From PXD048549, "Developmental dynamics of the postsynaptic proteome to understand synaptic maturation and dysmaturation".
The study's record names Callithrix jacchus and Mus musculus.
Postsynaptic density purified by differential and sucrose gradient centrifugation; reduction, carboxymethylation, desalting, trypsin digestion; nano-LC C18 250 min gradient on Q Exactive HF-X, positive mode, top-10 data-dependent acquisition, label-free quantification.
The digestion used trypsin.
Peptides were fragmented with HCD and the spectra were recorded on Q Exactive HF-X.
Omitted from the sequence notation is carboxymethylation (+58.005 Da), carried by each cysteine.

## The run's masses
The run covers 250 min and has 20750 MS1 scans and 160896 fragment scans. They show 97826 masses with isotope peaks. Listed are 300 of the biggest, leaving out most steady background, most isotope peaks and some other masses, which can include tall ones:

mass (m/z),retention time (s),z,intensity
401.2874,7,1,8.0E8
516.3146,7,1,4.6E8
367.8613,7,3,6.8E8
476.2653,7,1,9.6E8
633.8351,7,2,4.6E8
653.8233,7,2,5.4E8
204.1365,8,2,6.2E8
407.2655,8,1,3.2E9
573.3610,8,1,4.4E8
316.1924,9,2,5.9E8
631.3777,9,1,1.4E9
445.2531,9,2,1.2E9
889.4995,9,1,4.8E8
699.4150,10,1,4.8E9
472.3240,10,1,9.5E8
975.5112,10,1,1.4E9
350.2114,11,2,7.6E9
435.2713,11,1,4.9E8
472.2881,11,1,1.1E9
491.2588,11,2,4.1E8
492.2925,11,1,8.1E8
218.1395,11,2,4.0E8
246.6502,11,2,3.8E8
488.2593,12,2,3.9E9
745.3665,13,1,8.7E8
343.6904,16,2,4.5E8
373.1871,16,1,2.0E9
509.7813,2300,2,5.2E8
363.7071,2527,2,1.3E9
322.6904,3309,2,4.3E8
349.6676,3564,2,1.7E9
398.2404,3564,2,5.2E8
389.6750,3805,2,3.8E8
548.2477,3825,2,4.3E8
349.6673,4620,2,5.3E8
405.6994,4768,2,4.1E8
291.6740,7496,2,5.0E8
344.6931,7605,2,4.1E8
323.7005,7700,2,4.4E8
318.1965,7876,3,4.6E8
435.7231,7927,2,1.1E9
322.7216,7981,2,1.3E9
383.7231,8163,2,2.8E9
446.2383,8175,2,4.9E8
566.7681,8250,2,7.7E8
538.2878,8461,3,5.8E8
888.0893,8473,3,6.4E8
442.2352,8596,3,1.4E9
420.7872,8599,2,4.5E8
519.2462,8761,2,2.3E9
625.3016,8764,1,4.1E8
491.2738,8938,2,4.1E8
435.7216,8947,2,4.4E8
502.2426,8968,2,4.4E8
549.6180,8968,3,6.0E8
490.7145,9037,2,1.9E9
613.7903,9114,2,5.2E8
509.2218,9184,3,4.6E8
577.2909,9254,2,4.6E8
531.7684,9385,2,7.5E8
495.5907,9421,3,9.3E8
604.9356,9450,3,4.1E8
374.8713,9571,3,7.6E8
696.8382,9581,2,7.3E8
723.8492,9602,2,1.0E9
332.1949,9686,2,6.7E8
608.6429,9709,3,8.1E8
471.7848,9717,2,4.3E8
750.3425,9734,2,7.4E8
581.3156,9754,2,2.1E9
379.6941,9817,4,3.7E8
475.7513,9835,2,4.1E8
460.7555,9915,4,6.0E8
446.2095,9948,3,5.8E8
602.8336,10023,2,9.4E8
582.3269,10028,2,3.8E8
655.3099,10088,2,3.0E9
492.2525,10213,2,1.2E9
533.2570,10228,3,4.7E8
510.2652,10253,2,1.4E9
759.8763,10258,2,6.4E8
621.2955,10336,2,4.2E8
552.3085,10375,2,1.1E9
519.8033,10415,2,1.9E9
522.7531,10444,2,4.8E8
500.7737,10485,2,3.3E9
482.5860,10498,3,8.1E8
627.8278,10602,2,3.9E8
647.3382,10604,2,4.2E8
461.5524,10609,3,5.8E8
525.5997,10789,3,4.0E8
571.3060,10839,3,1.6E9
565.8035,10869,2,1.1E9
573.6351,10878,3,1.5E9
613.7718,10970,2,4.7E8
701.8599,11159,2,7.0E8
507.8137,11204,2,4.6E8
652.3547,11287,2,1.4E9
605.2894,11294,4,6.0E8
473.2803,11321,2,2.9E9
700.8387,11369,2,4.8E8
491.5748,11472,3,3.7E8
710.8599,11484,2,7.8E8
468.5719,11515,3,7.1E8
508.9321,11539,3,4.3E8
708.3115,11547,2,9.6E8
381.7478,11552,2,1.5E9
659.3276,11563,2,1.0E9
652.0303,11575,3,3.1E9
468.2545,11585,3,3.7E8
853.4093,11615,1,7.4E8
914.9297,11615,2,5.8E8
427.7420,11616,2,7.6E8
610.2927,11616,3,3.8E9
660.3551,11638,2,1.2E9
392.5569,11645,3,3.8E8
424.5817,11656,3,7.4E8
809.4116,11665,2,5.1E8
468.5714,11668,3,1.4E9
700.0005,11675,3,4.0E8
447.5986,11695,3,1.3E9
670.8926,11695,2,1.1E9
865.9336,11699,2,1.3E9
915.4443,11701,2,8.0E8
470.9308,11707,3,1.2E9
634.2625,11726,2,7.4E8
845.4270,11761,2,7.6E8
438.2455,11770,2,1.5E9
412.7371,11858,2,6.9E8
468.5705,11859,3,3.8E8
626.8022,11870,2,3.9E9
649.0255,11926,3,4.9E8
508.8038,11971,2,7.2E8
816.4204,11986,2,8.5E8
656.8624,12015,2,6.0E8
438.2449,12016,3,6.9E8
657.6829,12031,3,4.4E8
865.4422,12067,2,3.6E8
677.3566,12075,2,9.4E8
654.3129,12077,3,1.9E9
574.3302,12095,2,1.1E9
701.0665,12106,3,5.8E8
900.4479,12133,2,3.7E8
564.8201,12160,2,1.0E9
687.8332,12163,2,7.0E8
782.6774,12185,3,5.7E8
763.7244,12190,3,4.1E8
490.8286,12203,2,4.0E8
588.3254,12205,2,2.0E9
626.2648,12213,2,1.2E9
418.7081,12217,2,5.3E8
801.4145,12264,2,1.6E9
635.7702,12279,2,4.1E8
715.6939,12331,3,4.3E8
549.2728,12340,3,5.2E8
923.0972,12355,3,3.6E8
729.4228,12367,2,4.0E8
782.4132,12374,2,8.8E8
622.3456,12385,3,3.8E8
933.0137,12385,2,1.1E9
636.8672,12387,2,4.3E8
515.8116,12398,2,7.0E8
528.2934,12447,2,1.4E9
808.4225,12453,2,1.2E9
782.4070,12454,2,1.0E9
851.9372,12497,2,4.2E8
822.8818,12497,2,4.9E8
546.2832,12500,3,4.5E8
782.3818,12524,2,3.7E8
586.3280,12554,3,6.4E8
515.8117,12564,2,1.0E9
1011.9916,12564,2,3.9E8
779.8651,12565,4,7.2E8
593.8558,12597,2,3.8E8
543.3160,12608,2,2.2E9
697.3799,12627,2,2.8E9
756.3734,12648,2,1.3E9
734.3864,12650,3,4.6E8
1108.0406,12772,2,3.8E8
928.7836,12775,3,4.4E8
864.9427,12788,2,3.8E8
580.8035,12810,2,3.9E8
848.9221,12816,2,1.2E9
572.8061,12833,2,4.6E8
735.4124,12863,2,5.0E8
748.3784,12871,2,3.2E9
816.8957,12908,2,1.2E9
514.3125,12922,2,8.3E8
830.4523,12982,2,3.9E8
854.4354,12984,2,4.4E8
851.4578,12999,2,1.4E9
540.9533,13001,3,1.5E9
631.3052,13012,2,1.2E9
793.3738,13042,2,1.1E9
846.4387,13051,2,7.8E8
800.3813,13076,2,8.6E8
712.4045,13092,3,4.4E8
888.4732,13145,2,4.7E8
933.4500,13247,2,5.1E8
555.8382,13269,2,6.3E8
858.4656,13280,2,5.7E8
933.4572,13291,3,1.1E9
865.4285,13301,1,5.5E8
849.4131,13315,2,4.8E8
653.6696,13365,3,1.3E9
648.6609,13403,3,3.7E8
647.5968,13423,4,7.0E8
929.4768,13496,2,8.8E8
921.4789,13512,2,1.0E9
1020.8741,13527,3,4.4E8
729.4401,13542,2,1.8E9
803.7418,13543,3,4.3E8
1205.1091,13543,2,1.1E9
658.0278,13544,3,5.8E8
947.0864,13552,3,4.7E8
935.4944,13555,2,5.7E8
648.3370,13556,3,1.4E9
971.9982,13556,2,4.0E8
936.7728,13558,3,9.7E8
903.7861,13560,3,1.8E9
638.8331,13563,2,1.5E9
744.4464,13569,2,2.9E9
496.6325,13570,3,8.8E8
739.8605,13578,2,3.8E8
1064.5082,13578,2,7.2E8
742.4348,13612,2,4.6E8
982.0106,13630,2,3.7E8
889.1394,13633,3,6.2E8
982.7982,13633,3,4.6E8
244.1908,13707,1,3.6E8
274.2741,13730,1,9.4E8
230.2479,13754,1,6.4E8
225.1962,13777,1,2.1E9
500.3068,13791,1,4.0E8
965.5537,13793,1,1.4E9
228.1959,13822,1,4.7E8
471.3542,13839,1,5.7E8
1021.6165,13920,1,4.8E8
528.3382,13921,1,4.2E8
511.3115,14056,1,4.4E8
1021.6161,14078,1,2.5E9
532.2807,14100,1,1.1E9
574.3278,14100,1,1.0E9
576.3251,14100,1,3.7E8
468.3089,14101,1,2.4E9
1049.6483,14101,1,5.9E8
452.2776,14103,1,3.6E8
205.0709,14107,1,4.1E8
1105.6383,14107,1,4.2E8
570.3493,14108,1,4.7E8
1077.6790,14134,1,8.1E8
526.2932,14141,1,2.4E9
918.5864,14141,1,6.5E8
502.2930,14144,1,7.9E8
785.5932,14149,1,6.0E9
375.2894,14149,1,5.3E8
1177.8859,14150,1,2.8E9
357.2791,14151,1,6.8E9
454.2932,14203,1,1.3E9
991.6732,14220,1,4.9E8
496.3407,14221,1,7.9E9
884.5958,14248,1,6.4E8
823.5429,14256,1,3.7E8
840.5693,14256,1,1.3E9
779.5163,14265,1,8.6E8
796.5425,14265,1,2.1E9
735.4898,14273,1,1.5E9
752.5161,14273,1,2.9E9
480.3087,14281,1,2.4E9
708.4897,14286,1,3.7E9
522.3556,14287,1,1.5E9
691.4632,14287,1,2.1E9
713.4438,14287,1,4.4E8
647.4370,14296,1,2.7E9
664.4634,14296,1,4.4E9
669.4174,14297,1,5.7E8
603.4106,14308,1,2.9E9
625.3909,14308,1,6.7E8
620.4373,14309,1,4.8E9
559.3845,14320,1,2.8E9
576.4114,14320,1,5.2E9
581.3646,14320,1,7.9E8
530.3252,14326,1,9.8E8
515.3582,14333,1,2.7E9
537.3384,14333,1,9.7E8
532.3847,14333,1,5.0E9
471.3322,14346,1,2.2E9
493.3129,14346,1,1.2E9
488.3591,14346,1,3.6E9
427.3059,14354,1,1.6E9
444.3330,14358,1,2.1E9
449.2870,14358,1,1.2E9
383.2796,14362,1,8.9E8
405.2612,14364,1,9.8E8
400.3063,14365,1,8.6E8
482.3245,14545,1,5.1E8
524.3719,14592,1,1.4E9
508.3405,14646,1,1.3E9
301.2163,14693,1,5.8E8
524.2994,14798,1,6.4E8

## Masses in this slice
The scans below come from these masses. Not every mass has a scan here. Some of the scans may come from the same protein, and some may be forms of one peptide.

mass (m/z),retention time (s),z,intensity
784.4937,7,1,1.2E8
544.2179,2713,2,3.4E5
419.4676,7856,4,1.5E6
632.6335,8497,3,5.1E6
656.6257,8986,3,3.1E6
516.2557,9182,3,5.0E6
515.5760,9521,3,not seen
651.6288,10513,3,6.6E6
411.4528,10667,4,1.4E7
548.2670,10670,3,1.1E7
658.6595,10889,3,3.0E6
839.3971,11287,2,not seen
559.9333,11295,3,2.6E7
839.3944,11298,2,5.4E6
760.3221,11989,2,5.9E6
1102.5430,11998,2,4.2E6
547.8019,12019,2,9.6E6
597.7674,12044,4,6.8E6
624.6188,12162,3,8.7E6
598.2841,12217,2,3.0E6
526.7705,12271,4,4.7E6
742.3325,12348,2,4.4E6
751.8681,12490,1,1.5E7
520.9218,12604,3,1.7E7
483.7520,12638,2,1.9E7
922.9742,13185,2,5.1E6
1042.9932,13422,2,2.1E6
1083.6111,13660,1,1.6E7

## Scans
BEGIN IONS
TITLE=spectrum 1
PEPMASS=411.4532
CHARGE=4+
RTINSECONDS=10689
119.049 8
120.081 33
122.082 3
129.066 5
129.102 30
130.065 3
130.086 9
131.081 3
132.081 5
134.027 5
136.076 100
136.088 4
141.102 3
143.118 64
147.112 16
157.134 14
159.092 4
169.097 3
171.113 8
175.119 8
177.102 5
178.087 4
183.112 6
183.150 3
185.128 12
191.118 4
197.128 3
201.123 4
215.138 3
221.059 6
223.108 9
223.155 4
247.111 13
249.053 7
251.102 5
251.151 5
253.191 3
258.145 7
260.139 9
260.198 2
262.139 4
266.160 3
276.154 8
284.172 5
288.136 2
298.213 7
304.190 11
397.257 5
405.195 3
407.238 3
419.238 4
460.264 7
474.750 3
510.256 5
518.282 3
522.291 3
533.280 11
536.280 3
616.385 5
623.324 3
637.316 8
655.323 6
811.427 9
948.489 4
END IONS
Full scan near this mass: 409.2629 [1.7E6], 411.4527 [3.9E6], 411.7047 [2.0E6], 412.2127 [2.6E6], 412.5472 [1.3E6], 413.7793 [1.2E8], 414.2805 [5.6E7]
What each peak is: 147.112 -> y1+ +K; 276.154 -> y2+ +E; 405.195 -> y3+ +E; 518.282 -> y4+ +I; 811.427 -> y7+ +GVH; 948.489 -> y8+ +H; 474.750 -> y8++; 655.323 -> y11++ +SCI; 171.113 -> b2+ +GI; 129.102 -> y1-H2O+; 130.086 -> y1-NH3+; 258.145 -> y2-H2O+; 522.291 -> y9-H2O++; 143.118 -> a2+; 221.059 -> SC-CO internal; 223.108 -> YS-CO internal; 223.155 -> IH-CO internal; 249.053 -> SC internal; 251.102 -> YS internal; 251.151 -> IH internal; 407.238 -> IHGV internal; 136.076 -> immonium Y
Rank 1: GIYSCIHGVHIEEK
P(correct): 99%
Lower-ranked matches: none in contention

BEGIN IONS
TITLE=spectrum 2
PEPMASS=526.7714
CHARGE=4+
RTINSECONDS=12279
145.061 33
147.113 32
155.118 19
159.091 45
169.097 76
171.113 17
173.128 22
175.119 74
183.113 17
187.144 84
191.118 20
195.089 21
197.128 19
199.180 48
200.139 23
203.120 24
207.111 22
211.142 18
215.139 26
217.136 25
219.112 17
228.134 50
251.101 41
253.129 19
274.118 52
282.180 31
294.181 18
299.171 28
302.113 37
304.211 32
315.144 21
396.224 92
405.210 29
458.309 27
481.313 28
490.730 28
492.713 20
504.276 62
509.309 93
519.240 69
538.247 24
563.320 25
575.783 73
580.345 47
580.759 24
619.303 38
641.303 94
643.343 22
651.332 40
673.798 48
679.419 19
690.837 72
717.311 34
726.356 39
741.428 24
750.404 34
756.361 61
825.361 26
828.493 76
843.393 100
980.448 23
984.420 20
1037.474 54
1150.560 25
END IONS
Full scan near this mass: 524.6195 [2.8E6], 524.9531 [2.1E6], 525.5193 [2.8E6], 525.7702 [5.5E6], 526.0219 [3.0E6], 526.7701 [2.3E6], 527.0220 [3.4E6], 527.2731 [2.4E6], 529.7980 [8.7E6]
What each peak is: 175.119 -> y1+ +R; 405.210 -> y3+ +TE; 504.276 -> y4+ +V; 619.303 -> y5+ +D; 756.361 -> y6+ +H; 843.393 -> y7+ +S; 980.448 -> y8+ +H; 490.730 -> y8++; 1037.474 -> y9+ +G; 519.240 -> y9++; 1150.560 -> y10+ +L; 575.783 -> y10++; 641.303 -> y11++ +M; 690.837 -> y12++ +V; 726.356 -> y13++ +A; 145.061 -> b2+ +GS; 282.180 -> PAL internal; 299.171 -> ALN internal; 396.224 -> PALN internal; 509.309 -> PALNI internal; 580.345 -> PALNIA internal
Rank 1: GSPALNIAVMLGHSHDVTER
P(correct): 99%
Lower-ranked matches: none in contention

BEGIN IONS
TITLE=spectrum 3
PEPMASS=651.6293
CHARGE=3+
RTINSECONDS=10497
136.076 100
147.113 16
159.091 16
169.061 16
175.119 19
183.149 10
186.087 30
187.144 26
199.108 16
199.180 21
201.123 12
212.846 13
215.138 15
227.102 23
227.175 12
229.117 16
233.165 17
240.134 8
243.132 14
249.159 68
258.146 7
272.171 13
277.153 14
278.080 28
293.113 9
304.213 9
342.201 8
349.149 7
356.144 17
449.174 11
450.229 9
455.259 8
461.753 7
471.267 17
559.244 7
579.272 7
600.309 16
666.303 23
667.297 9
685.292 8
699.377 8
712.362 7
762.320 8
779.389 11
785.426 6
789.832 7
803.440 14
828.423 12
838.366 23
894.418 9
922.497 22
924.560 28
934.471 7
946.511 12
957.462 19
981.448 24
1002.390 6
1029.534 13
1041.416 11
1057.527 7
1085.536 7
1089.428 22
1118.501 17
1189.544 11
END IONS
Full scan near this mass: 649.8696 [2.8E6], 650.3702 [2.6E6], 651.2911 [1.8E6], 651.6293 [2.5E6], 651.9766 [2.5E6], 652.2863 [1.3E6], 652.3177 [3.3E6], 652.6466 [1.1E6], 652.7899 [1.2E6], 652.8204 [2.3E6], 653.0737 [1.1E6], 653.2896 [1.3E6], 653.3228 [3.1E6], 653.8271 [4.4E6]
What each peak is: 175.119 -> y1+ +R; 450.229 -> y4+ +TSS; 579.272 -> y5+ +E; 666.303 -> y6+ +S; 779.389 -> y7+ +I; 894.418 -> y8+ +D; 981.448 -> y9+ +S; 1118.501 -> y10+ +H; 1189.544 -> y11+ +A; 789.832 -> y14++ +EEM; 838.366 -> y15++ +P; 559.244 -> y15+++; 277.153 -> b2+ +YL; 249.159 -> a2+; 356.144 -> PEE internal; 136.076 -> immonium Y
Rank 1: YLPEEMAHSDISETSSR at M+1
P(correct): 99%
Lower-ranked matches: none in contention

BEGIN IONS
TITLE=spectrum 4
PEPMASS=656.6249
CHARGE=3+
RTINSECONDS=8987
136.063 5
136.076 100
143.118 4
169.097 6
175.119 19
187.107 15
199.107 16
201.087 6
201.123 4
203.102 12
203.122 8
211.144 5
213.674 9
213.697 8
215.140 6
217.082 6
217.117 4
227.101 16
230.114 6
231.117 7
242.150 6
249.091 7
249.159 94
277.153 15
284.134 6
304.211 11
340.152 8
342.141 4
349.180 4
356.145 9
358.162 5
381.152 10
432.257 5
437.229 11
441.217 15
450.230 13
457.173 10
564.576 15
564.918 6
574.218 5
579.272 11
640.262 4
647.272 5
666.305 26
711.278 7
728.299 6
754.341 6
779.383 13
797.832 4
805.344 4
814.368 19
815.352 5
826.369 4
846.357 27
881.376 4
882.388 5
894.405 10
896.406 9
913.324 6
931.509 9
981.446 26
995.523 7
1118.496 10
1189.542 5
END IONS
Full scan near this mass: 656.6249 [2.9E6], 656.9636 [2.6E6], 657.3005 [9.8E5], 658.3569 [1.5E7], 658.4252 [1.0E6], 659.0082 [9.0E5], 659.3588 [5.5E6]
What each peak is: 175.119 -> y1+ +R; 349.180 -> y3+ +SS; 450.230 -> y4+ +T; 579.272 -> y5+ +E; 666.305 -> y6+ +S; 779.383 -> y7+ +I; 894.405 -> y8+ +D; 981.446 -> y9+ +S; 1118.496 -> y10+ +H; 1189.542 -> y11+ +A; 797.832 -> y14++ +EEM[Oxidation]; 846.357 -> y15++ +P; 564.576 -> y15+++; 277.153 -> b2+ +YL; 249.159 -> a2+; 199.107 -> PE-CO internal; 201.123 -> IS internal; 211.144 -> LP internal; 217.082 -> SE internal; 227.101 -> PE internal; 356.145 -> PEE internal; 574.218 -> PEEM[Oxidation]A internal; 136.076 -> immonium Y
Rank 1: YLPEEM[Oxidation]AHSDISETSSR
P(correct): 99%
Lower-ranked matches: none in contention

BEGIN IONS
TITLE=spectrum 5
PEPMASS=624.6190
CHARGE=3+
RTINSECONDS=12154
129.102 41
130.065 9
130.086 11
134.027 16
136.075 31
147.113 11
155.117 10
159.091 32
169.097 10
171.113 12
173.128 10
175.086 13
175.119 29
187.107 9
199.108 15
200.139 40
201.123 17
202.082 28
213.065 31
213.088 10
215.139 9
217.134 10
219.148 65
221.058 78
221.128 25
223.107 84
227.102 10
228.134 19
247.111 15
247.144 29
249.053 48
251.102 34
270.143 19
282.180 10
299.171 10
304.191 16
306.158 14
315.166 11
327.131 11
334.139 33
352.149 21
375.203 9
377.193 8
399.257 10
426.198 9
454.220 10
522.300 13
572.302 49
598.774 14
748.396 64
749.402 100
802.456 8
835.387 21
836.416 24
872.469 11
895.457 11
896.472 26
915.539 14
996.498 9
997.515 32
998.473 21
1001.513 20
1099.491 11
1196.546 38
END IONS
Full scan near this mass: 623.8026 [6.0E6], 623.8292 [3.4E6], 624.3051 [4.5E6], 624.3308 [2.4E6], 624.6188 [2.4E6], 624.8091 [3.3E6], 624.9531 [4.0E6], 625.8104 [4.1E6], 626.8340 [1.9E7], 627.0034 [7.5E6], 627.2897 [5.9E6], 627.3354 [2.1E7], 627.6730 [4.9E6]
What each peak is: 175.119 -> y1+ +R; 306.158 -> y2+ +M; 835.387 -> y7+; 1099.491 -> y9+ +TY; 1196.546 -> y10+ +P; 598.774 -> y10++; 249.053 -> b2+ +SC; 221.058 -> a2+; 334.139 -> a3+; 315.166 -> LSN internal; 352.149 -> TYS internal; 136.075 -> immonium Y
Rank 1: SCLSNLPTYSGHFTMR
P(correct): 90%
Lower-ranked matches: none in contention

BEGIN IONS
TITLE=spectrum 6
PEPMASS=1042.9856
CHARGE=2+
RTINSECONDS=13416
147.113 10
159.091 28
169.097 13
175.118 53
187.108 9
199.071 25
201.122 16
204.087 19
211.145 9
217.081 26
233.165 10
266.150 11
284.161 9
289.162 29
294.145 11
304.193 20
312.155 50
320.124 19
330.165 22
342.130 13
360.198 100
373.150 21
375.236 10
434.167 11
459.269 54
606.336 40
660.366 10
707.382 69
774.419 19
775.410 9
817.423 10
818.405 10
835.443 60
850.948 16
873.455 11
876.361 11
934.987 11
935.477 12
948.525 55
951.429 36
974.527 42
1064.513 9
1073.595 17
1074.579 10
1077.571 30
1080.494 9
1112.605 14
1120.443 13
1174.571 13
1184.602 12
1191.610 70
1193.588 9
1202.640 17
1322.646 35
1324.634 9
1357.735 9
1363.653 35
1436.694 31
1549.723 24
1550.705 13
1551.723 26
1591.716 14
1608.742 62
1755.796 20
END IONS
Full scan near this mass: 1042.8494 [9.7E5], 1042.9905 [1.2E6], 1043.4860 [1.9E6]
What each peak is: 175.118 -> y1+ +R; 289.162 -> y2+ +N; 360.198 -> y3+ +A; 459.269 -> y4+ +V; 606.336 -> y5+ +F; 707.382 -> y6+ +T; 835.443 -> y7+ +Q; 948.525 -> y8+ +L; 1077.571 -> y9+ +E; 1191.610 -> y10+ +N; 1322.646 -> y11+ +M; 1436.694 -> y12+ +N; 1551.723 -> y13+ +D; 1608.742 -> y14+ +G; 1755.796 -> y15+ +F; 217.081 -> b2+ +ES; 330.165 -> b3+ +I; 817.423 -> y7-H2O+; 1174.571 -> y10-NH3+; 1591.716 -> y14-NH3+; 199.071 -> b2-H2O+; 312.155 -> b3-H2O+; 876.361 -> b8-H2O+; 201.122 -> SI internal; 320.124 -> FGD internal; 434.167 -> FGDN internal
Rank 1: ESIFGDNMNELQTFVANR
P(correct): 99%
Lower-ranked matches: none in contention

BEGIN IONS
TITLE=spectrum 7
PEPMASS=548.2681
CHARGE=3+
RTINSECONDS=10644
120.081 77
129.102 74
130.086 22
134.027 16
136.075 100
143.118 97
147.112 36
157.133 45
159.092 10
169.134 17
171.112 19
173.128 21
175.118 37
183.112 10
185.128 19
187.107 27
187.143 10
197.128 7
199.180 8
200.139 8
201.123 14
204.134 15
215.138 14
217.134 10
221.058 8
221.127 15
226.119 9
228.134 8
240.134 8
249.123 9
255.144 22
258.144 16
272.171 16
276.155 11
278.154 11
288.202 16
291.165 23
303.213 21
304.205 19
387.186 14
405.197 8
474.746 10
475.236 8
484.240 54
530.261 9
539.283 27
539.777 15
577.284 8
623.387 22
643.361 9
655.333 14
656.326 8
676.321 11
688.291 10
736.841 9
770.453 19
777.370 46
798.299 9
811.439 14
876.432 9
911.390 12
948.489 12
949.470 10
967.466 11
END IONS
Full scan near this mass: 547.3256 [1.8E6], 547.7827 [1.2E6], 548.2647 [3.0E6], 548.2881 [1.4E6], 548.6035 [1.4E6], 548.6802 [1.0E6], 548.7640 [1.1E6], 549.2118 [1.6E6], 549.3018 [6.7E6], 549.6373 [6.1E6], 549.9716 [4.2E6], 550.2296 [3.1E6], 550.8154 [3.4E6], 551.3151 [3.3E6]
The same neutral mass as scan 1, at another charge. Shared peaks include scan 1's b2+, y1+, y2+, y3+, y7+, y8+ and y8++.
What each peak is: 147.112 -> y1+ +K; 276.155 -> y2+ +E; 405.197 -> y3+ +E; 655.333 -> y5+ +HI; 811.439 -> y7+ +GV; 948.489 -> y8+ +H; 474.746 -> y8++; 736.841 -> y12++; 171.112 -> b2+ +GI; 129.102 -> y1-H2O+; 130.086 -> y1-NH3+; 258.144 -> y2-H2O+; 387.186 -> y3-H2O+; 143.118 -> a2+; 136.075 -> immonium Y
Rank 1: GIYSCIHGVHIEEK
P(correct): 99%
Lower-ranked matches: none in contention

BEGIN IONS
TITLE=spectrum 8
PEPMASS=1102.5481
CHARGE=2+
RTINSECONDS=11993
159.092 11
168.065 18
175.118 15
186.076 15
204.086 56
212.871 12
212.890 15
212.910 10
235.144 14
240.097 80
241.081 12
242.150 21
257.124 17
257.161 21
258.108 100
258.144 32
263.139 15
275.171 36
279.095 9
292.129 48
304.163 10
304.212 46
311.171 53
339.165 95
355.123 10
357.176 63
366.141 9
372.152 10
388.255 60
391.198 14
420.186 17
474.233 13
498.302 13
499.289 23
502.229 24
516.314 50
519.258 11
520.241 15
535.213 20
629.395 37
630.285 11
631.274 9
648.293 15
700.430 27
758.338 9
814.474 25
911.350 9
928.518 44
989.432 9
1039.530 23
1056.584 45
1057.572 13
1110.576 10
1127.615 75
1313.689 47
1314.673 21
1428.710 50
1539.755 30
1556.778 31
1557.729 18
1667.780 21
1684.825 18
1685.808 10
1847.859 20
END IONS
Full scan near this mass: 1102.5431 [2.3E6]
What each peak is: 275.171 -> y2+ +QK; 388.255 -> y3+ +L; 516.314 -> y4+ +Q; 629.395 -> y5+ +L; 700.430 -> y6+ +A; 814.474 -> y7+ +N; 928.518 -> y8+ +N; 1056.584 -> y9+ +Q; 1127.615 -> y10+ +A; 1313.689 -> y11+ +W; 1428.710 -> y12+ +D; 1556.778 -> y13+ +Q; 1684.825 -> y14+ +Q; 258.108 -> b2+ +EQ; 357.176 -> b3+ +V; 520.241 -> b4+ +Y; 648.293 -> b5+ +Q; 257.161 -> y2-H2O+; 258.144 -> y2-NH3+; 498.302 -> y4-H2O+; 499.289 -> y4-NH3+; 1110.576 -> y10-NH3+; 1539.755 -> y13-NH3+; 240.097 -> b2-H2O+; 241.081 -> b2-NH3+; 339.165 -> b3-H2O+; 502.229 -> b4-H2O+; 630.285 -> b5-H2O+; 631.274 -> b5-NH3+; 758.338 -> b6-H2O+; 235.144 -> VY-CO internal; 242.150 -> LQ internal; 257.124 -> QQ internal; 263.139 -> VY internal; 292.129 -> YQ internal; 372.152 -> QQD internal; 391.198 -> QVY internal; 420.186 -> YQQ internal; 519.258 -> QVYQ internal; 535.213 -> YQQD internal; 159.092 -> immonium W
Rank 1: EQVYQQDWAQNNALQLQK
P(correct): 90%
Lower-ranked matches: none in contention

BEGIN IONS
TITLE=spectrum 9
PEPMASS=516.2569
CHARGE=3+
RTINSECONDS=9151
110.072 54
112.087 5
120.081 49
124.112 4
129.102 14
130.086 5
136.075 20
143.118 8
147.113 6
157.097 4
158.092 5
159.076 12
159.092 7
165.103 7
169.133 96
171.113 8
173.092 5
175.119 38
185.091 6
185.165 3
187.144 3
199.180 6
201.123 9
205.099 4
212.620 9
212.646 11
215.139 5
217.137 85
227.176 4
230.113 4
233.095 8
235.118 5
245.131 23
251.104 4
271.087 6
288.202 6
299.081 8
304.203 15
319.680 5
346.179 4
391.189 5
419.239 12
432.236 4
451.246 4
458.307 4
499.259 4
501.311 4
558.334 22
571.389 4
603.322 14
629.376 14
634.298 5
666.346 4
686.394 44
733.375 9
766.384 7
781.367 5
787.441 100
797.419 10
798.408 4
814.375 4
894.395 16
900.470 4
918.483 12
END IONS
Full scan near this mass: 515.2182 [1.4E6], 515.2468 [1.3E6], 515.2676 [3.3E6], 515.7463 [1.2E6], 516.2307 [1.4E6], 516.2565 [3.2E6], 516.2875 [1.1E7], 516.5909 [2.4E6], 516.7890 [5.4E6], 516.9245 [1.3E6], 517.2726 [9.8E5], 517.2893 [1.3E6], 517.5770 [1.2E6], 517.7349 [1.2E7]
What each peak is: 175.119 -> y1+ +R; 419.239 -> y3+ +PF; 603.322 -> y5+ +SP; 766.384 -> y6+ +Y; 432.236 -> b3+ +FQR; 666.346 -> b5+ +PH; 781.367 -> b6+ +D; 391.189 -> b6++; 158.092 -> y1-NH3+; 499.259 -> y4-NH3+; 110.072 -> immonium H; 112.087 -> immonium R-NH3; 120.081 -> immonium F; 136.075 -> immonium Y
Rank 1: FQRPHDYSPPFR
P(correct): 99%
Lower-ranked matches: none in contention
Likely interfering peptide: LMTGAGNVLR, charge 2, m/z 516.29; its peaks: 245.131 -> b2+; 288.202 -> y2+; 346.179 -> b3+; 501.311 -> y4+; 558.334 -> y5+; 629.376 -> y6+; 686.394 -> y7+; 787.441 -> y8+; 918.483 -> y9+

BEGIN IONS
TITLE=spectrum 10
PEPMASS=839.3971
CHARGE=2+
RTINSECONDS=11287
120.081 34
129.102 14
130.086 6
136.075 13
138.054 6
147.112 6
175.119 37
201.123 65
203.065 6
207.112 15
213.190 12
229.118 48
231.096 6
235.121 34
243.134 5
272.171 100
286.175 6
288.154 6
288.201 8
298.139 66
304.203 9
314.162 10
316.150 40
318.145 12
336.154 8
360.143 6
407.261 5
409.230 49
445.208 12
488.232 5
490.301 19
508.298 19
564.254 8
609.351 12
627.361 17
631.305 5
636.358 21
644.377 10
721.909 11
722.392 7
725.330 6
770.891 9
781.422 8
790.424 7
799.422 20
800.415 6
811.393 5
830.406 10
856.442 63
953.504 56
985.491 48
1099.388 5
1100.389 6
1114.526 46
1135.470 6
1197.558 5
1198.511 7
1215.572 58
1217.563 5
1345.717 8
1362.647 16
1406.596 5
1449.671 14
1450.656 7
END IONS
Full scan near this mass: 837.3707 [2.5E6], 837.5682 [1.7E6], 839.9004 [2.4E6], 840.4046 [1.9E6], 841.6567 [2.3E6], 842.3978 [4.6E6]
What each peak is: 175.119 -> y1+ +R; 272.171 -> y2+ +P; 409.230 -> y3+ +H; 508.298 -> y4+ +V; 636.358 -> y5+ +Q; 799.422 -> y6+ +Y; 856.442 -> y7+ +G; 985.491 -> y8+ +E; 1114.526 -> y9+ +E; 1215.572 -> y10+ +T; 1362.647 -> y11+ +F; 1449.671 -> y12+ +S; 229.118 -> b2+ +DL; 316.150 -> b3+ +S; 1197.558 -> y10-H2O+; 298.139 -> b3-H2O+; 445.208 -> b4-H2O+; 201.123 -> a2+; 288.154 -> a3+; 231.096 -> TE internal; 235.121 -> HP internal; 318.145 -> SFT-H2O internal; 336.154 -> SFT internal; 120.081 -> immonium F; 136.075 -> immonium Y
Rank 1: DLSFTEEGYQVHPR
P(correct): 99%
Lower-ranked matches: none in contention

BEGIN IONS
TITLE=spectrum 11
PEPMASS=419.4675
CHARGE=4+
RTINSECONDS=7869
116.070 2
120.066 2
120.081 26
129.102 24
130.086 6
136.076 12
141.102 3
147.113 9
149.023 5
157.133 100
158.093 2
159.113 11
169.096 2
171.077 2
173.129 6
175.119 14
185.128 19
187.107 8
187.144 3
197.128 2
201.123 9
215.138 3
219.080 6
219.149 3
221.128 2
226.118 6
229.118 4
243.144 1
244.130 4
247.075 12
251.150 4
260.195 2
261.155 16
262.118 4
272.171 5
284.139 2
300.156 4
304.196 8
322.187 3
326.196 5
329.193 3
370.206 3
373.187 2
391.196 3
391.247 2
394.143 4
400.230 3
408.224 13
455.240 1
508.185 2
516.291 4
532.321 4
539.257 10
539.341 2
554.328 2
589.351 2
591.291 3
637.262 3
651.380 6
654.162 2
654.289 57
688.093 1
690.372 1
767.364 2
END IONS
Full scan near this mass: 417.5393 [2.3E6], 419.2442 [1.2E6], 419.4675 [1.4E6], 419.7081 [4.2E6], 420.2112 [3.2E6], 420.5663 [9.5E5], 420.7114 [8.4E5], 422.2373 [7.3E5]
What each peak is: 175.119 -> y1+ +R; 322.187 -> y2+ +F; 516.291 -> y4+ +PP; 329.193 -> b5++; 455.240 -> b7++ +HD; 158.093 -> y1-NH3+; 120.081 -> immonium F; 136.076 -> immonium Y
Rank 1: KFQRPHDYSPPFR
P(correct): 90%
Lower-ranked matches: none in contention

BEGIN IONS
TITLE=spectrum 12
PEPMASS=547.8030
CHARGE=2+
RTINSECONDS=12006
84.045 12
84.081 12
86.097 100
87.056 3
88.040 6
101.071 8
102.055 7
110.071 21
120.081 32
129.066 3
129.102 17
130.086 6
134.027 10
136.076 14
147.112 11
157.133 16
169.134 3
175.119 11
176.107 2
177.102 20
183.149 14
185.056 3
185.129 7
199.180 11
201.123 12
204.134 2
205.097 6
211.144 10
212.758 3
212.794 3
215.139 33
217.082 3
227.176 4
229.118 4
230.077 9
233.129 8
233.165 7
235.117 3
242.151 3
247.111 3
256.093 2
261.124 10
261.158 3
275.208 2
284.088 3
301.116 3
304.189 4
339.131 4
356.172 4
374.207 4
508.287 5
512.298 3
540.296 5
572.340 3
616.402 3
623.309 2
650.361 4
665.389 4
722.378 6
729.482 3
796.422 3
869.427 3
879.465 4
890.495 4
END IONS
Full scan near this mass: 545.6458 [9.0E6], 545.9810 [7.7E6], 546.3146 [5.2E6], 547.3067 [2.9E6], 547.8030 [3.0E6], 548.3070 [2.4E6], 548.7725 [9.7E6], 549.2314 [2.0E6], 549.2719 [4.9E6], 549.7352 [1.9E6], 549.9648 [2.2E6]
What each peak is: 147.112 -> y1+ +K; 275.208 -> y2+ +K; 616.402 -> y5+ +DIL; 729.482 -> y6+ +I; 890.495 -> y7+ +C; 205.097 -> b2+ +GF; 129.102 -> y1-H2O+; 130.086 -> y1-NH3+; 177.102 -> a2+; 84.081 -> immonium K-NH3; 86.097 -> immonium L/I; 88.040 -> immonium D; 120.081 -> immonium F
Rank 1: GFCIDILKK
P(correct): 90%
Lower-ranked matches: none in contention

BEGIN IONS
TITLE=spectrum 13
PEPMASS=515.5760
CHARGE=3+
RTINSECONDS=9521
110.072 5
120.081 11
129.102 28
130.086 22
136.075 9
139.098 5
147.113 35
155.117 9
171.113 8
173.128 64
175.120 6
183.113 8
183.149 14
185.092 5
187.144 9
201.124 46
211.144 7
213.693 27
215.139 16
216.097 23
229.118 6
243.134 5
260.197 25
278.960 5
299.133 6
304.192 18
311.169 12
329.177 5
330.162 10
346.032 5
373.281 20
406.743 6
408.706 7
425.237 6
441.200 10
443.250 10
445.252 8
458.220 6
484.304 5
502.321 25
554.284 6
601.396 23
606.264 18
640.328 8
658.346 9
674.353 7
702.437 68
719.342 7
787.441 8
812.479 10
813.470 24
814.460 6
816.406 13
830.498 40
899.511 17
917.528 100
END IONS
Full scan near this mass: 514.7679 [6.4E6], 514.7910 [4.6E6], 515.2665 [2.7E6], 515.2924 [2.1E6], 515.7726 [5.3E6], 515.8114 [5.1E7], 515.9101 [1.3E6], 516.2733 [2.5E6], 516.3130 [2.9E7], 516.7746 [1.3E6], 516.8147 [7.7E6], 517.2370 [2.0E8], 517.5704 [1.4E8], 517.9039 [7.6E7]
What each peak is: 147.113 -> y1+ +K; 260.197 -> y2+ +L; 373.281 -> y3+ +I; 187.144 -> y3++; 601.396 -> y5+ +ID; 129.102 -> y1-H2O+; 130.086 -> y1-NH3+; 120.081 -> immonium F
Rank 1: KCCKGFCIDILK
P(correct): 60%
Lower-ranked matches: none in contention
Likely interfering peptide: ISQTVEILK, charge 2, m/z 515.81; its peaks: 201.124 -> b2+; 502.321 -> y4+; 658.346 -> b6+; 702.437 -> y6+; 830.498 -> y7+; 917.528 -> y8+

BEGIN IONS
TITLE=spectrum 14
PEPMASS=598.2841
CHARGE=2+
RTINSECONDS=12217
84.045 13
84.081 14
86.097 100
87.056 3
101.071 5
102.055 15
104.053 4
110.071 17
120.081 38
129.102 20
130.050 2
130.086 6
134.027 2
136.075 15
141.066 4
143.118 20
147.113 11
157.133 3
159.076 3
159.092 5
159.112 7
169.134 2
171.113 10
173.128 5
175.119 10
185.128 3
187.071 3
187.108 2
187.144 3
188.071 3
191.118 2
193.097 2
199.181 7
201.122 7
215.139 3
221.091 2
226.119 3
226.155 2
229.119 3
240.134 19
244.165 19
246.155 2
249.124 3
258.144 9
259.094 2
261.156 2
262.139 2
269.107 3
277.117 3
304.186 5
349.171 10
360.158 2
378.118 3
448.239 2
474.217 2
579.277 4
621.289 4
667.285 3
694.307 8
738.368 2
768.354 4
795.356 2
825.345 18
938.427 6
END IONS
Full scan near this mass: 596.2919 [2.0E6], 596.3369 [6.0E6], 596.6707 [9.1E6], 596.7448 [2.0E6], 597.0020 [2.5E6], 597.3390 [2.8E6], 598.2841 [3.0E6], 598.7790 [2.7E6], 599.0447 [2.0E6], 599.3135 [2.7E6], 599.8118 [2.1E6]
What each peak is: 147.113 -> y1+ +K; 262.139 -> y2+ +D; 349.171 -> y3+ +S; 448.239 -> y4+ +V; 579.277 -> y5+ +M; 694.307 -> y6+ +D; 825.345 -> y7+ +M; 938.427 -> y8+ +I; 258.144 -> b3+ +GSL; 129.102 -> y1-H2O+; 130.086 -> y1-NH3+; 240.134 -> b3-H2O+; 360.158 -> IMD internal; 84.081 -> immonium K-NH3; 86.097 -> immonium L/I; 104.053 -> immonium M
Rank 1: GSLIMDMVSDK
P(correct): 90%
Lower-ranked matches: none in contention

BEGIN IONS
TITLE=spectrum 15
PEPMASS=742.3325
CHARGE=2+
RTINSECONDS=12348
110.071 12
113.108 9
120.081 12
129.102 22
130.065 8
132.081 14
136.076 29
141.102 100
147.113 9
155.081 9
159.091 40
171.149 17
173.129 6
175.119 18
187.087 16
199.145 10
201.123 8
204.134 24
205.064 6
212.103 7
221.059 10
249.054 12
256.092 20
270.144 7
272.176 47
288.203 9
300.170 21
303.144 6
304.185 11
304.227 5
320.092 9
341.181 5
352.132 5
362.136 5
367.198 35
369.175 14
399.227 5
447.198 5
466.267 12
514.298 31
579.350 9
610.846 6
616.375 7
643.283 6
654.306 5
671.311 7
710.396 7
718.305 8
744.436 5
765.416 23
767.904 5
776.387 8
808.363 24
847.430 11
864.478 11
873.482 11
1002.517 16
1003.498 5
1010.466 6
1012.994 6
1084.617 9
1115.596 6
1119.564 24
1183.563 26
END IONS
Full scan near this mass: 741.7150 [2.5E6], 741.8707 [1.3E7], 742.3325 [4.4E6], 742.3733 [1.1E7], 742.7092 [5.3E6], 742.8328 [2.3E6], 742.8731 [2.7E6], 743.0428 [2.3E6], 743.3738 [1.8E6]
Against scan 5, the neutral mass is about 388.18 Da lighter. Shared peaks include scan 5's b2+. Moved by the same mass: scan 5's y7+ to 447.198 (y4+ here), y10+ to 808.363 (y7+ here).
What each peak is: 303.144 -> y2+ +HF; 447.198 -> y4+ +SG; 808.363 -> y7+ +PTY; 249.054 -> b2+ +SC; 362.136 -> b3+ +L; 221.059 -> a2+; 110.071 -> immonium H; 120.081 -> immonium F; 136.076 -> immonium Y
Rank 1: SCLSNLPTYSGHF
P(correct): 60%
Lower-ranked matches: none in contention

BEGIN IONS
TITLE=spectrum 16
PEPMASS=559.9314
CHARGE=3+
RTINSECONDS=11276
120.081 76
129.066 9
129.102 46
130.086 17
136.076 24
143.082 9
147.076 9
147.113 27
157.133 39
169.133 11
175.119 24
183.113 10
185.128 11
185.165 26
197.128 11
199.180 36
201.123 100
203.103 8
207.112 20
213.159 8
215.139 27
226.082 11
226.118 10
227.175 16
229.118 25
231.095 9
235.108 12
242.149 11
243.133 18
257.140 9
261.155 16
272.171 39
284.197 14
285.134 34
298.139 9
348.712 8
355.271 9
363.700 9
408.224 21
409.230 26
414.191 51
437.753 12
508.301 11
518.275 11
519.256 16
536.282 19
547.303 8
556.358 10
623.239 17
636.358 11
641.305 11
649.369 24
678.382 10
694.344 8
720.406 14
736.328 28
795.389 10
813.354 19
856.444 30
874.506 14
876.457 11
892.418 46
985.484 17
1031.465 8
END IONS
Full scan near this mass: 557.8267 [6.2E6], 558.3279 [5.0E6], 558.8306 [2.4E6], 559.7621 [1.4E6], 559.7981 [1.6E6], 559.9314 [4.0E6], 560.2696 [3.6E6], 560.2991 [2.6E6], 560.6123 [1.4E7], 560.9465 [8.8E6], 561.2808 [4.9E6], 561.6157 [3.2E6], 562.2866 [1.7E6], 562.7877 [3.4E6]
The same neutral mass as scan 10, in a different charge state and at about the same time. The peaks in common include that scan's b2+, y1+, y2+, y3+, y4+, y5+, y7+ and y8+.
What each peak is: 175.119 -> y1+ +R; 272.171 -> y2+ +P; 409.230 -> y3+ +H; 508.301 -> y4+ +V; 636.358 -> y5+ +Q; 856.444 -> y7+ +GY; 985.484 -> y8+ +E; 229.118 -> b2+ +DL; 298.139 -> b3-H2O+; 201.123 -> a2+; 120.081 -> immonium F; 136.076 -> immonium Y
Rank 1: DLSFTEEGYQVHPR
P(correct): 99%
Lower-ranked matches: none in contention

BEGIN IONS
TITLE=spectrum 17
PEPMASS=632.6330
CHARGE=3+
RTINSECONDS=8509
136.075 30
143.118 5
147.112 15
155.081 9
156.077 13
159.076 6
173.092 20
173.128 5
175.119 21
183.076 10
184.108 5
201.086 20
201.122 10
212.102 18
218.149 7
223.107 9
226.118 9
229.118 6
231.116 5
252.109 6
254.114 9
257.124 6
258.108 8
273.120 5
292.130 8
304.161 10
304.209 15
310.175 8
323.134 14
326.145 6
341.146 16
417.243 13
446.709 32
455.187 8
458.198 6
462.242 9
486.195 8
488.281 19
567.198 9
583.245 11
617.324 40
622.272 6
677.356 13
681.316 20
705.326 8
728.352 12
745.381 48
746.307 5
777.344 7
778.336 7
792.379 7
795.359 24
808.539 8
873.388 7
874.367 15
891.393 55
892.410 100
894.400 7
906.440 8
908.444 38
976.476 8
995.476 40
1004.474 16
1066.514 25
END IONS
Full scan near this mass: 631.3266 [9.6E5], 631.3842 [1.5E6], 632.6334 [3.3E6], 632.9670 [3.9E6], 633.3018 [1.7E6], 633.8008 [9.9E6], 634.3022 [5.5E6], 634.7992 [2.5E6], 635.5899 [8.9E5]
What each peak is: 147.112 -> y1+ +K; 310.175 -> y2+ +Y; 681.316 -> y5+ +NEQ; 795.359 -> y6+ +N; 892.410 -> y7+ +P; 446.709 -> y7++; 212.102 -> b2+ +NP; 462.242 -> b4+ +LH; 705.326 -> b6+ +NE; 891.393 -> b8+ +EG; 1004.474 -> b9+ +L; 777.344 -> y6-H2O+; 778.336 -> y6-NH3+; 873.388 -> b8-H2O+; 874.367 -> b8-NH3+; 184.108 -> a2+; 976.476 -> a9+; 326.145 -> PNN internal; 455.187 -> PNNE internal; 486.195 -> NNEQ internal; 583.245 -> PNNEQ internal; 746.307 -> PNNEQY internal; 136.075 -> immonium Y
Rank 1: NPLHNEEGLPNNEQYK
P(correct): 99%
Lower-ranked matches: none in contention

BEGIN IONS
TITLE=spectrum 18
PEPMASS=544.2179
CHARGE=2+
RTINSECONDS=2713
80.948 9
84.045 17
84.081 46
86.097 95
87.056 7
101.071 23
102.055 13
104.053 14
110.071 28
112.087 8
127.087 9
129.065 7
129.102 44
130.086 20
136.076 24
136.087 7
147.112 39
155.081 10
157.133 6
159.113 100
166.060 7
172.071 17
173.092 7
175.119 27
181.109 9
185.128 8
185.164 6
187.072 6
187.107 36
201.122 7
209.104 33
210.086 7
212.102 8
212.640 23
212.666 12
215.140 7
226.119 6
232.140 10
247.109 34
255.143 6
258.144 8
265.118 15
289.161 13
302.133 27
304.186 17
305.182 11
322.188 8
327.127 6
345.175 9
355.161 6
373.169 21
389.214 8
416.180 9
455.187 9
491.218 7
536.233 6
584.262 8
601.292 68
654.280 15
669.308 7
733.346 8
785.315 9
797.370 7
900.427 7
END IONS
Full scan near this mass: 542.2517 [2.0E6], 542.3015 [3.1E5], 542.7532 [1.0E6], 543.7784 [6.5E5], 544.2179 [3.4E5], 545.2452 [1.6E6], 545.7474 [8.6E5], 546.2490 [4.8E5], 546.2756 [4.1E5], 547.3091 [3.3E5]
What each peak is: 175.119 -> y1+ +R; 289.161 -> y2+ +N; 491.218 -> y4+ +SD; 654.280 -> y5+ +Y; 785.315 -> y6+ +M; 172.071 -> b2+ +GN; 87.056 -> immonium N; 104.053 -> immonium M; 112.087 -> immonium R-NH3; 136.076 -> immonium Y
Rank 1: GNMMYSDNR
P(correct): 90%
Lower-ranked matches: none in contention

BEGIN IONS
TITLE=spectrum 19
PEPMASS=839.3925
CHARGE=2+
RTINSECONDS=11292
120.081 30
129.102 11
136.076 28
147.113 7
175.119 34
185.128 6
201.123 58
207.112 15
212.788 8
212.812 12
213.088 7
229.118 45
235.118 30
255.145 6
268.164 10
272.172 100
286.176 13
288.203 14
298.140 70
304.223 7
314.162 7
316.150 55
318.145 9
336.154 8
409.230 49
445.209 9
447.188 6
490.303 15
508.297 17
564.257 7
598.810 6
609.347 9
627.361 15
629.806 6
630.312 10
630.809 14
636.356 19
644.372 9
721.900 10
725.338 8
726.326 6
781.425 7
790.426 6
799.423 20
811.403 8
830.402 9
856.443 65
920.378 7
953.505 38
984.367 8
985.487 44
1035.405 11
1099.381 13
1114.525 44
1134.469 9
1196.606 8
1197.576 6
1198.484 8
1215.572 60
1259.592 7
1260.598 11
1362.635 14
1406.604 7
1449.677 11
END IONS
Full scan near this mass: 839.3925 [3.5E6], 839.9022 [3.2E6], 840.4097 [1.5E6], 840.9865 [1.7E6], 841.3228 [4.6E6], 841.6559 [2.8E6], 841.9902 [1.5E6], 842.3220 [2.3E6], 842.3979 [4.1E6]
Same neutral mass as scan 16, at another charge and at about the same time. Recurring here: that scan's b2+, y1+, y2+, y3+, y4+, y5+, y7+ and y8+.
What each peak is: 175.119 -> y1+ +R; 272.172 -> y2+ +P; 409.230 -> y3+ +H; 508.297 -> y4+ +V; 636.356 -> y5+ +Q; 799.423 -> y6+ +Y; 856.443 -> y7+ +G; 985.487 -> y8+ +E; 1114.525 -> y9+ +E; 1215.572 -> y10+ +T; 1362.635 -> y11+ +F; 1449.677 -> y12+ +S; 725.338 -> y12++; 229.118 -> b2+ +DL; 316.150 -> b3+ +S; 1406.604 -> b12+; 255.145 -> y2-NH3+; 1197.576 -> y10-H2O+; 298.140 -> b3-H2O+; 445.209 -> b4-H2O+; 201.123 -> a2+; 235.118 -> HP internal; 318.145 -> SFT-H2O internal; 336.154 -> SFT internal; 120.081 -> immonium F; 136.076 -> immonium Y
Rank 1: DLSFTEEGYQVHPR
P(correct): 90%
Lower-ranked matches: none in contention

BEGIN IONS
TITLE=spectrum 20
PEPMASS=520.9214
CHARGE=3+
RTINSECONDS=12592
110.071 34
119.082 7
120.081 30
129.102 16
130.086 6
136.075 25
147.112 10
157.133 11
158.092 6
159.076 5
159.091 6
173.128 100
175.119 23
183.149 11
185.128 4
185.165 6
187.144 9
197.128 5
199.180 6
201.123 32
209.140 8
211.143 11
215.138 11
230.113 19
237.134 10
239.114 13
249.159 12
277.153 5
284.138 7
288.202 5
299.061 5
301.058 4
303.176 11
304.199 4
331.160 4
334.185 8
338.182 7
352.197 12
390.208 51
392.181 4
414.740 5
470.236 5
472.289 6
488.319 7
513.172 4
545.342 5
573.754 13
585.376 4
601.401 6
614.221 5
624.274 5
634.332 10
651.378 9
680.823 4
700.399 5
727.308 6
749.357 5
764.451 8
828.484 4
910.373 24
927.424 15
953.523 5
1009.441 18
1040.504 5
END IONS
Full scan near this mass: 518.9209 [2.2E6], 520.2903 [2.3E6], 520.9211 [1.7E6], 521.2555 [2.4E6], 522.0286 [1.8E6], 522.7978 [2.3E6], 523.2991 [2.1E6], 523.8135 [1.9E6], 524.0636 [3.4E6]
What each peak is: 175.119 -> y1+ +R; 303.176 -> y3+ +GA; 390.208 -> y4+ +S; 634.332 -> y6+ +LM; 749.357 -> y7+ +D; 910.373 -> y8+ +C; 1009.441 -> y9+ +V; 573.754 -> y10++ +H; 624.274 -> y11++ +T; 680.823 -> y12++ +I; 201.123 -> b2+ +SL; 651.378 -> b6+; 927.424 -> b8+ +CD; 1040.504 -> b9+ +L; 158.092 -> y1-NH3+; 173.128 -> a2+; 187.144 -> IT-CO internal; 197.128 -> IT-H2O internal; 209.140 -> HV-CO internal; 215.138 -> IT internal; 237.134 -> HV internal; 239.114 -> TH internal; 334.185 -> ITH-H2O internal; 338.182 -> THV internal; 352.197 -> ITH internal; 513.172 -> HVCD internal; 110.071 -> immonium H
Rank 1: SLITHVCDLMSGAR
P(correct): 99%
Lower-ranked matches: none in contention

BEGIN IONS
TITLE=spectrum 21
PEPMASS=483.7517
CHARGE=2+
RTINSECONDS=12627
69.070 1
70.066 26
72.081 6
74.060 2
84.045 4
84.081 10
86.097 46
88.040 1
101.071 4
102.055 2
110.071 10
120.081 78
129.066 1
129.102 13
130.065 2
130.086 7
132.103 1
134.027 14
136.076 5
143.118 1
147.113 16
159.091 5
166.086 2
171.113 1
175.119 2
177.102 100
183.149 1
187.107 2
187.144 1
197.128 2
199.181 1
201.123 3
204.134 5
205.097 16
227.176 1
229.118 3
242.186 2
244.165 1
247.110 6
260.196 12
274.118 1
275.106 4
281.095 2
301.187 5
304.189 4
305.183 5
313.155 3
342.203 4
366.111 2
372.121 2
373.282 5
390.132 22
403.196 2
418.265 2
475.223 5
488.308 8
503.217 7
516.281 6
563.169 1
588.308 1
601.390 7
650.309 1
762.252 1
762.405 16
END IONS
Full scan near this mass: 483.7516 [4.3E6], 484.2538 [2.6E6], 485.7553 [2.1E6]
Relative to scan 12, the neutral mass is about 128.10 Da lighter. Recurring here: that scan's b2+ and y1+. Shifted by that mass: that scan's y5+ to 488.308 (y4+ here), y6+ to 601.390 (y5+ here), y7+ to 762.405 (y6+ here).
What each peak is: 147.113 -> y1+ +K; 260.196 -> y2+ +L; 373.282 -> y3+ +I; 488.308 -> y4+ +D; 601.390 -> y5+ +I; 762.405 -> y6+ +C; 205.097 -> b2+ +GF; 366.111 -> b3+ +C; 129.102 -> y1-H2O+; 130.086 -> y1-NH3+; 242.186 -> y2-H2O+; 177.102 -> a2+; 199.181 -> IL-CO internal; 201.123 -> ID-CO internal; 227.176 -> IL internal; 229.118 -> ID internal; 247.110 -> CI-CO internal; 275.106 -> CI internal; 342.203 -> IDI internal; 390.132 -> CID internal; 503.217 -> CIDI internal; 84.081 -> immonium K-NH3; 86.097 -> immonium L/I; 88.040 -> immonium D; 120.081 -> immonium F
Rank 1: GFCIDILK
P(correct): 99%
Lower-ranked matches: none in contention

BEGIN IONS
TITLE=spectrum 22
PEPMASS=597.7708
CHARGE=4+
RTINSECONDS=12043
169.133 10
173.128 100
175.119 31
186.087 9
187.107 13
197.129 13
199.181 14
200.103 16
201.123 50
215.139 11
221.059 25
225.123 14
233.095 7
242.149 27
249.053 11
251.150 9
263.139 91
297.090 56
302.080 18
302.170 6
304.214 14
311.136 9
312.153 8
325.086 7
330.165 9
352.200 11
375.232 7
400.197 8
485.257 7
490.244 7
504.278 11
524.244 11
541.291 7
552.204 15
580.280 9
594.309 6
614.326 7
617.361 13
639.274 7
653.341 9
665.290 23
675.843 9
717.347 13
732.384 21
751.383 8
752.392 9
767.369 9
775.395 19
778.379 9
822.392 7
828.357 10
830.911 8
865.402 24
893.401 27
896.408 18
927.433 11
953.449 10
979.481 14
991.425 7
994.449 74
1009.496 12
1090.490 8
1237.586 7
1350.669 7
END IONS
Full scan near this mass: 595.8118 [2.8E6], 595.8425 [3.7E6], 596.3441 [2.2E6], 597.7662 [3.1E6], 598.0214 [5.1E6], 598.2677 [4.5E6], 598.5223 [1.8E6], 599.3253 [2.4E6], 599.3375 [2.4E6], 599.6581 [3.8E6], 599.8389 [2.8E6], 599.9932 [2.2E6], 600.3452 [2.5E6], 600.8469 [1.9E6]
What each peak is: 263.139 -> y2+ +PF; 400.197 -> y3+ +H; 614.326 -> y5+ +TL; 751.383 -> y6+ +H; 979.481 -> y8+ +PM; 490.244 -> y8++; 953.449 -> y16++; 302.080 -> b3-H2O+
Rank 1: ASCYGQMERPEVPMHTLHPF
P(correct): 90%
Lower-ranked matches: none in contention

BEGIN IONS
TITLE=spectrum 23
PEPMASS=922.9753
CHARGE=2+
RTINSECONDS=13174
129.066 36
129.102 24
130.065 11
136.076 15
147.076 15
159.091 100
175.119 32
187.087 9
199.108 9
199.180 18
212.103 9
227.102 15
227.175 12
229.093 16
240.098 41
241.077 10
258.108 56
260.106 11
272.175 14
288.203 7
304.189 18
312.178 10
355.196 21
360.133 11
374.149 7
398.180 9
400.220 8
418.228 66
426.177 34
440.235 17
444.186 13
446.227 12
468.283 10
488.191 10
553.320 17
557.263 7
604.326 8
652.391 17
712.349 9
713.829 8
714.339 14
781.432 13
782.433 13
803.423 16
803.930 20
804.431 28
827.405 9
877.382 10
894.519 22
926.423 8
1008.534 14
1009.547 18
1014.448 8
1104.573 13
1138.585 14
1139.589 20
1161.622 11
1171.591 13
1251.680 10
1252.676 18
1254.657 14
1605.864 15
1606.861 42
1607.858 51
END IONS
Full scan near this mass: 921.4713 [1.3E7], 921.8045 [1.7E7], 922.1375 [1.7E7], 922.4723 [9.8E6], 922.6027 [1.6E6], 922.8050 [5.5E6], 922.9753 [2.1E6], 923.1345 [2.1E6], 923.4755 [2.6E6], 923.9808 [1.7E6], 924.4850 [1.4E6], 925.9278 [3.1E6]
What each peak is: 418.228 -> y4+; 604.326 -> y6+ +SV; 1008.534 -> y10+; 1171.591 -> y11+ +Y; 227.175 -> b2+ +LL; 129.102 -> y1-H2O+; 400.220 -> y4-H2O+; 199.180 -> a2+; 136.076 -> immonium Y
Rank 1: LLEGNFYGSLFSVPSSK
P(correct): 90%
Lower-ranked matches: none in contention

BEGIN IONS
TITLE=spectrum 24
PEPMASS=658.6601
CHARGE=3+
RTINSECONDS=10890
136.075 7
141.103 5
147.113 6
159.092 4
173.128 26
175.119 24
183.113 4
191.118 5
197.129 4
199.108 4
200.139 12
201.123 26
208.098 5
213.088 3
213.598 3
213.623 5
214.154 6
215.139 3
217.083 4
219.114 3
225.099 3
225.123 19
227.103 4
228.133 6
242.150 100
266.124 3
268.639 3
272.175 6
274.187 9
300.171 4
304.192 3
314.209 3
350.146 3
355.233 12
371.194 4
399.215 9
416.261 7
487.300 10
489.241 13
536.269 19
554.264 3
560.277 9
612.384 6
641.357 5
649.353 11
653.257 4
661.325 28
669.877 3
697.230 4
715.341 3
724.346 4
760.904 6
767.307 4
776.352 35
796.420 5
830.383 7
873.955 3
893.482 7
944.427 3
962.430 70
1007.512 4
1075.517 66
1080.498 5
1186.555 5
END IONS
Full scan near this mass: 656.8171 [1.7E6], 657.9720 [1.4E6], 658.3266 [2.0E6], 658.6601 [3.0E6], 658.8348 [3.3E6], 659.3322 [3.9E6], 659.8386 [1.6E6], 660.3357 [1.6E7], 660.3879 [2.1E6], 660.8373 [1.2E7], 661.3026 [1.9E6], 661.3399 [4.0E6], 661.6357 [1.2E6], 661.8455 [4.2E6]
What each peak is: 175.119 -> y1+ +R; 399.215 -> y3+ +SH; 536.269 -> y4+ +H; 268.639 -> y4++; 649.353 -> y5+ +L; 796.420 -> y6+ +F; 893.482 -> y7+ +P; 1007.512 -> y8+ +N; 724.346 -> y12++; 830.383 -> y14++ +PD; 201.123 -> b2+ +SL; 314.209 -> b3+ +L; 1080.498 -> b10+; 715.341 -> y12-H2O++; 183.113 -> b2-H2O+; 173.128 -> a2+; 350.146 -> PDH internal; 653.257 -> PDHTSD internal
Rank 1: SLLPDHTSDNPFLHSHR at M+1
P(correct): 99%
Lower-ranked matches: none in contention

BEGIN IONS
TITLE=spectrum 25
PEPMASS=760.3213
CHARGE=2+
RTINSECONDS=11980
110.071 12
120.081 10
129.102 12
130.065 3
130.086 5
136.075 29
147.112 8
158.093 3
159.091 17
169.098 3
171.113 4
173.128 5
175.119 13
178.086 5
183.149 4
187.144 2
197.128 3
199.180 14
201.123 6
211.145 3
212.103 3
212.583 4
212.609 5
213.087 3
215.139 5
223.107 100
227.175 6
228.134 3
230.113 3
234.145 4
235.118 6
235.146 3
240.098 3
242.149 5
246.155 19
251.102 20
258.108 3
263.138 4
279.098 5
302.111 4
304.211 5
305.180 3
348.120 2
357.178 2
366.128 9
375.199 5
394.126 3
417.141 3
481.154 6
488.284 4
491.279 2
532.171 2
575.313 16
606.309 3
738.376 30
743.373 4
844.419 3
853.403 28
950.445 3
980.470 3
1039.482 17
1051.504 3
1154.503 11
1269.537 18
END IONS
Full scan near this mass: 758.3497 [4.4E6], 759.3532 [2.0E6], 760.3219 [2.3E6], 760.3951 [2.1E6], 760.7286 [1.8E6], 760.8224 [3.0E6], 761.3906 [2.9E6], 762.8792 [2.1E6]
What each peak is: 175.119 -> y1+ +R; 246.155 -> y2+ +A; 375.199 -> y3+ +E; 488.284 -> y4+ +L; 575.313 -> y5+ +S; 738.376 -> y6+ +Y; 853.403 -> y7+ +D; 1039.482 -> y8+ +W; 1154.503 -> y9+ +D; 1269.537 -> y10+ +D; 251.102 -> b2+ +SY; 366.128 -> b3+ +D; 481.154 -> b4+ +D; 158.093 -> y1-NH3+; 348.120 -> b3-H2O+; 223.107 -> a2+; 173.128 -> SL-CO internal; 201.123 -> SL internal; 279.098 -> YD internal; 302.111 -> DW internal; 394.126 -> YDD internal; 417.141 -> DDW internal; 136.075 -> immonium Y; 159.091 -> immonium W
Rank 1: SYDDWDYSLEAR
P(correct): 99%
Lower-ranked matches: none in contention

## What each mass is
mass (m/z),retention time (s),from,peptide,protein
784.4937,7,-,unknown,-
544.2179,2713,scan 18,GNMMYSDNR,GRIN2A
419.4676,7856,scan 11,KFQRPHDYSPPFR,GRIN2A
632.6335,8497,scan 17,NPLHNEEGLPNNEQYK,GRIN2A
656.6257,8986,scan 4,YLPEEM[Oxidation]AHSDISETSSR,GRIN2A
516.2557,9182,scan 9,FQRPHDYSPPFR,GRIN2A
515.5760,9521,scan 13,KCCKGFCIDILK (uncertain),"GRIN2A (or a close relative), if the peptide is right"
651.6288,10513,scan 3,YLPEEMAHSDISETSSR at M+1,GRIN2A
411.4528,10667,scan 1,GIYSCIHGVHIEEK,GRIN2A
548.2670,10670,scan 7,GIYSCIHGVHIEEK,GRIN2A
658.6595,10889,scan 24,SLLPDHTSDNPFLHSHR at M+1,GRIN2A
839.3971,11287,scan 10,DLSFTEEGYQVHPR,GRIN2A
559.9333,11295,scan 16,DLSFTEEGYQVHPR,GRIN2A
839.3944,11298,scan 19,DLSFTEEGYQVHPR,GRIN2A
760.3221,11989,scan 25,SYDDWDYSLEAR,GRIN2A
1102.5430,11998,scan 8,EQVYQQDWAQNNALQLQK,GRIN2A
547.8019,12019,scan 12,GFCIDILKK,GRIN2A (or a close relative)
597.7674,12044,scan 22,ASCYGQMERPEVPMHTLHPF,GRIN2A
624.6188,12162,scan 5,SCLSNLPTYSGHFTMR,GRIN2A
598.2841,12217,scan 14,GSLIMDMVSDK,GRIN2A
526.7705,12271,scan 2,GSPALNIAVMLGHSHDVTER,GRIN2A
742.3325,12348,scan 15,SCLSNLPTYSGHF (uncertain),"GRIN2A, if the peptide is right"
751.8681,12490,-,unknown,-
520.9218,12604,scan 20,SLITHVCDLMSGAR,GRIN2A
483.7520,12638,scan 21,GFCIDILK,GRIN2A (or a close relative)
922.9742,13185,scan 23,LLEGNFYGSLFSVPSSK,GRIN2A
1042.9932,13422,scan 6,ESIFGDNMNELQTFVANR,GRIN2A
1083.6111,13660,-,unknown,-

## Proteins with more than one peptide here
- Scans 1, 2, 3, 4, 5, 6, 7, 8, 9, 10, 11, 12, 14, 16, 17, 18, 19, 20, 21, 22, 23, 24 and 25: 19 peptides of Glutamate receptor (GRIN2A, U3D564). These scans cover residues 30-49, 81-94, 280-291, 318-337, 347-360, 458-466, 669-681, 866-879, 928-947, 953-970, 1051-1067, 1170-1185, 1216-1231, 1264-1281, 1319-1335 and 1356-1372 of its 1464 residues. 2 of the peptides could also come from a close relative. Scans 13 and 15 may belong here too.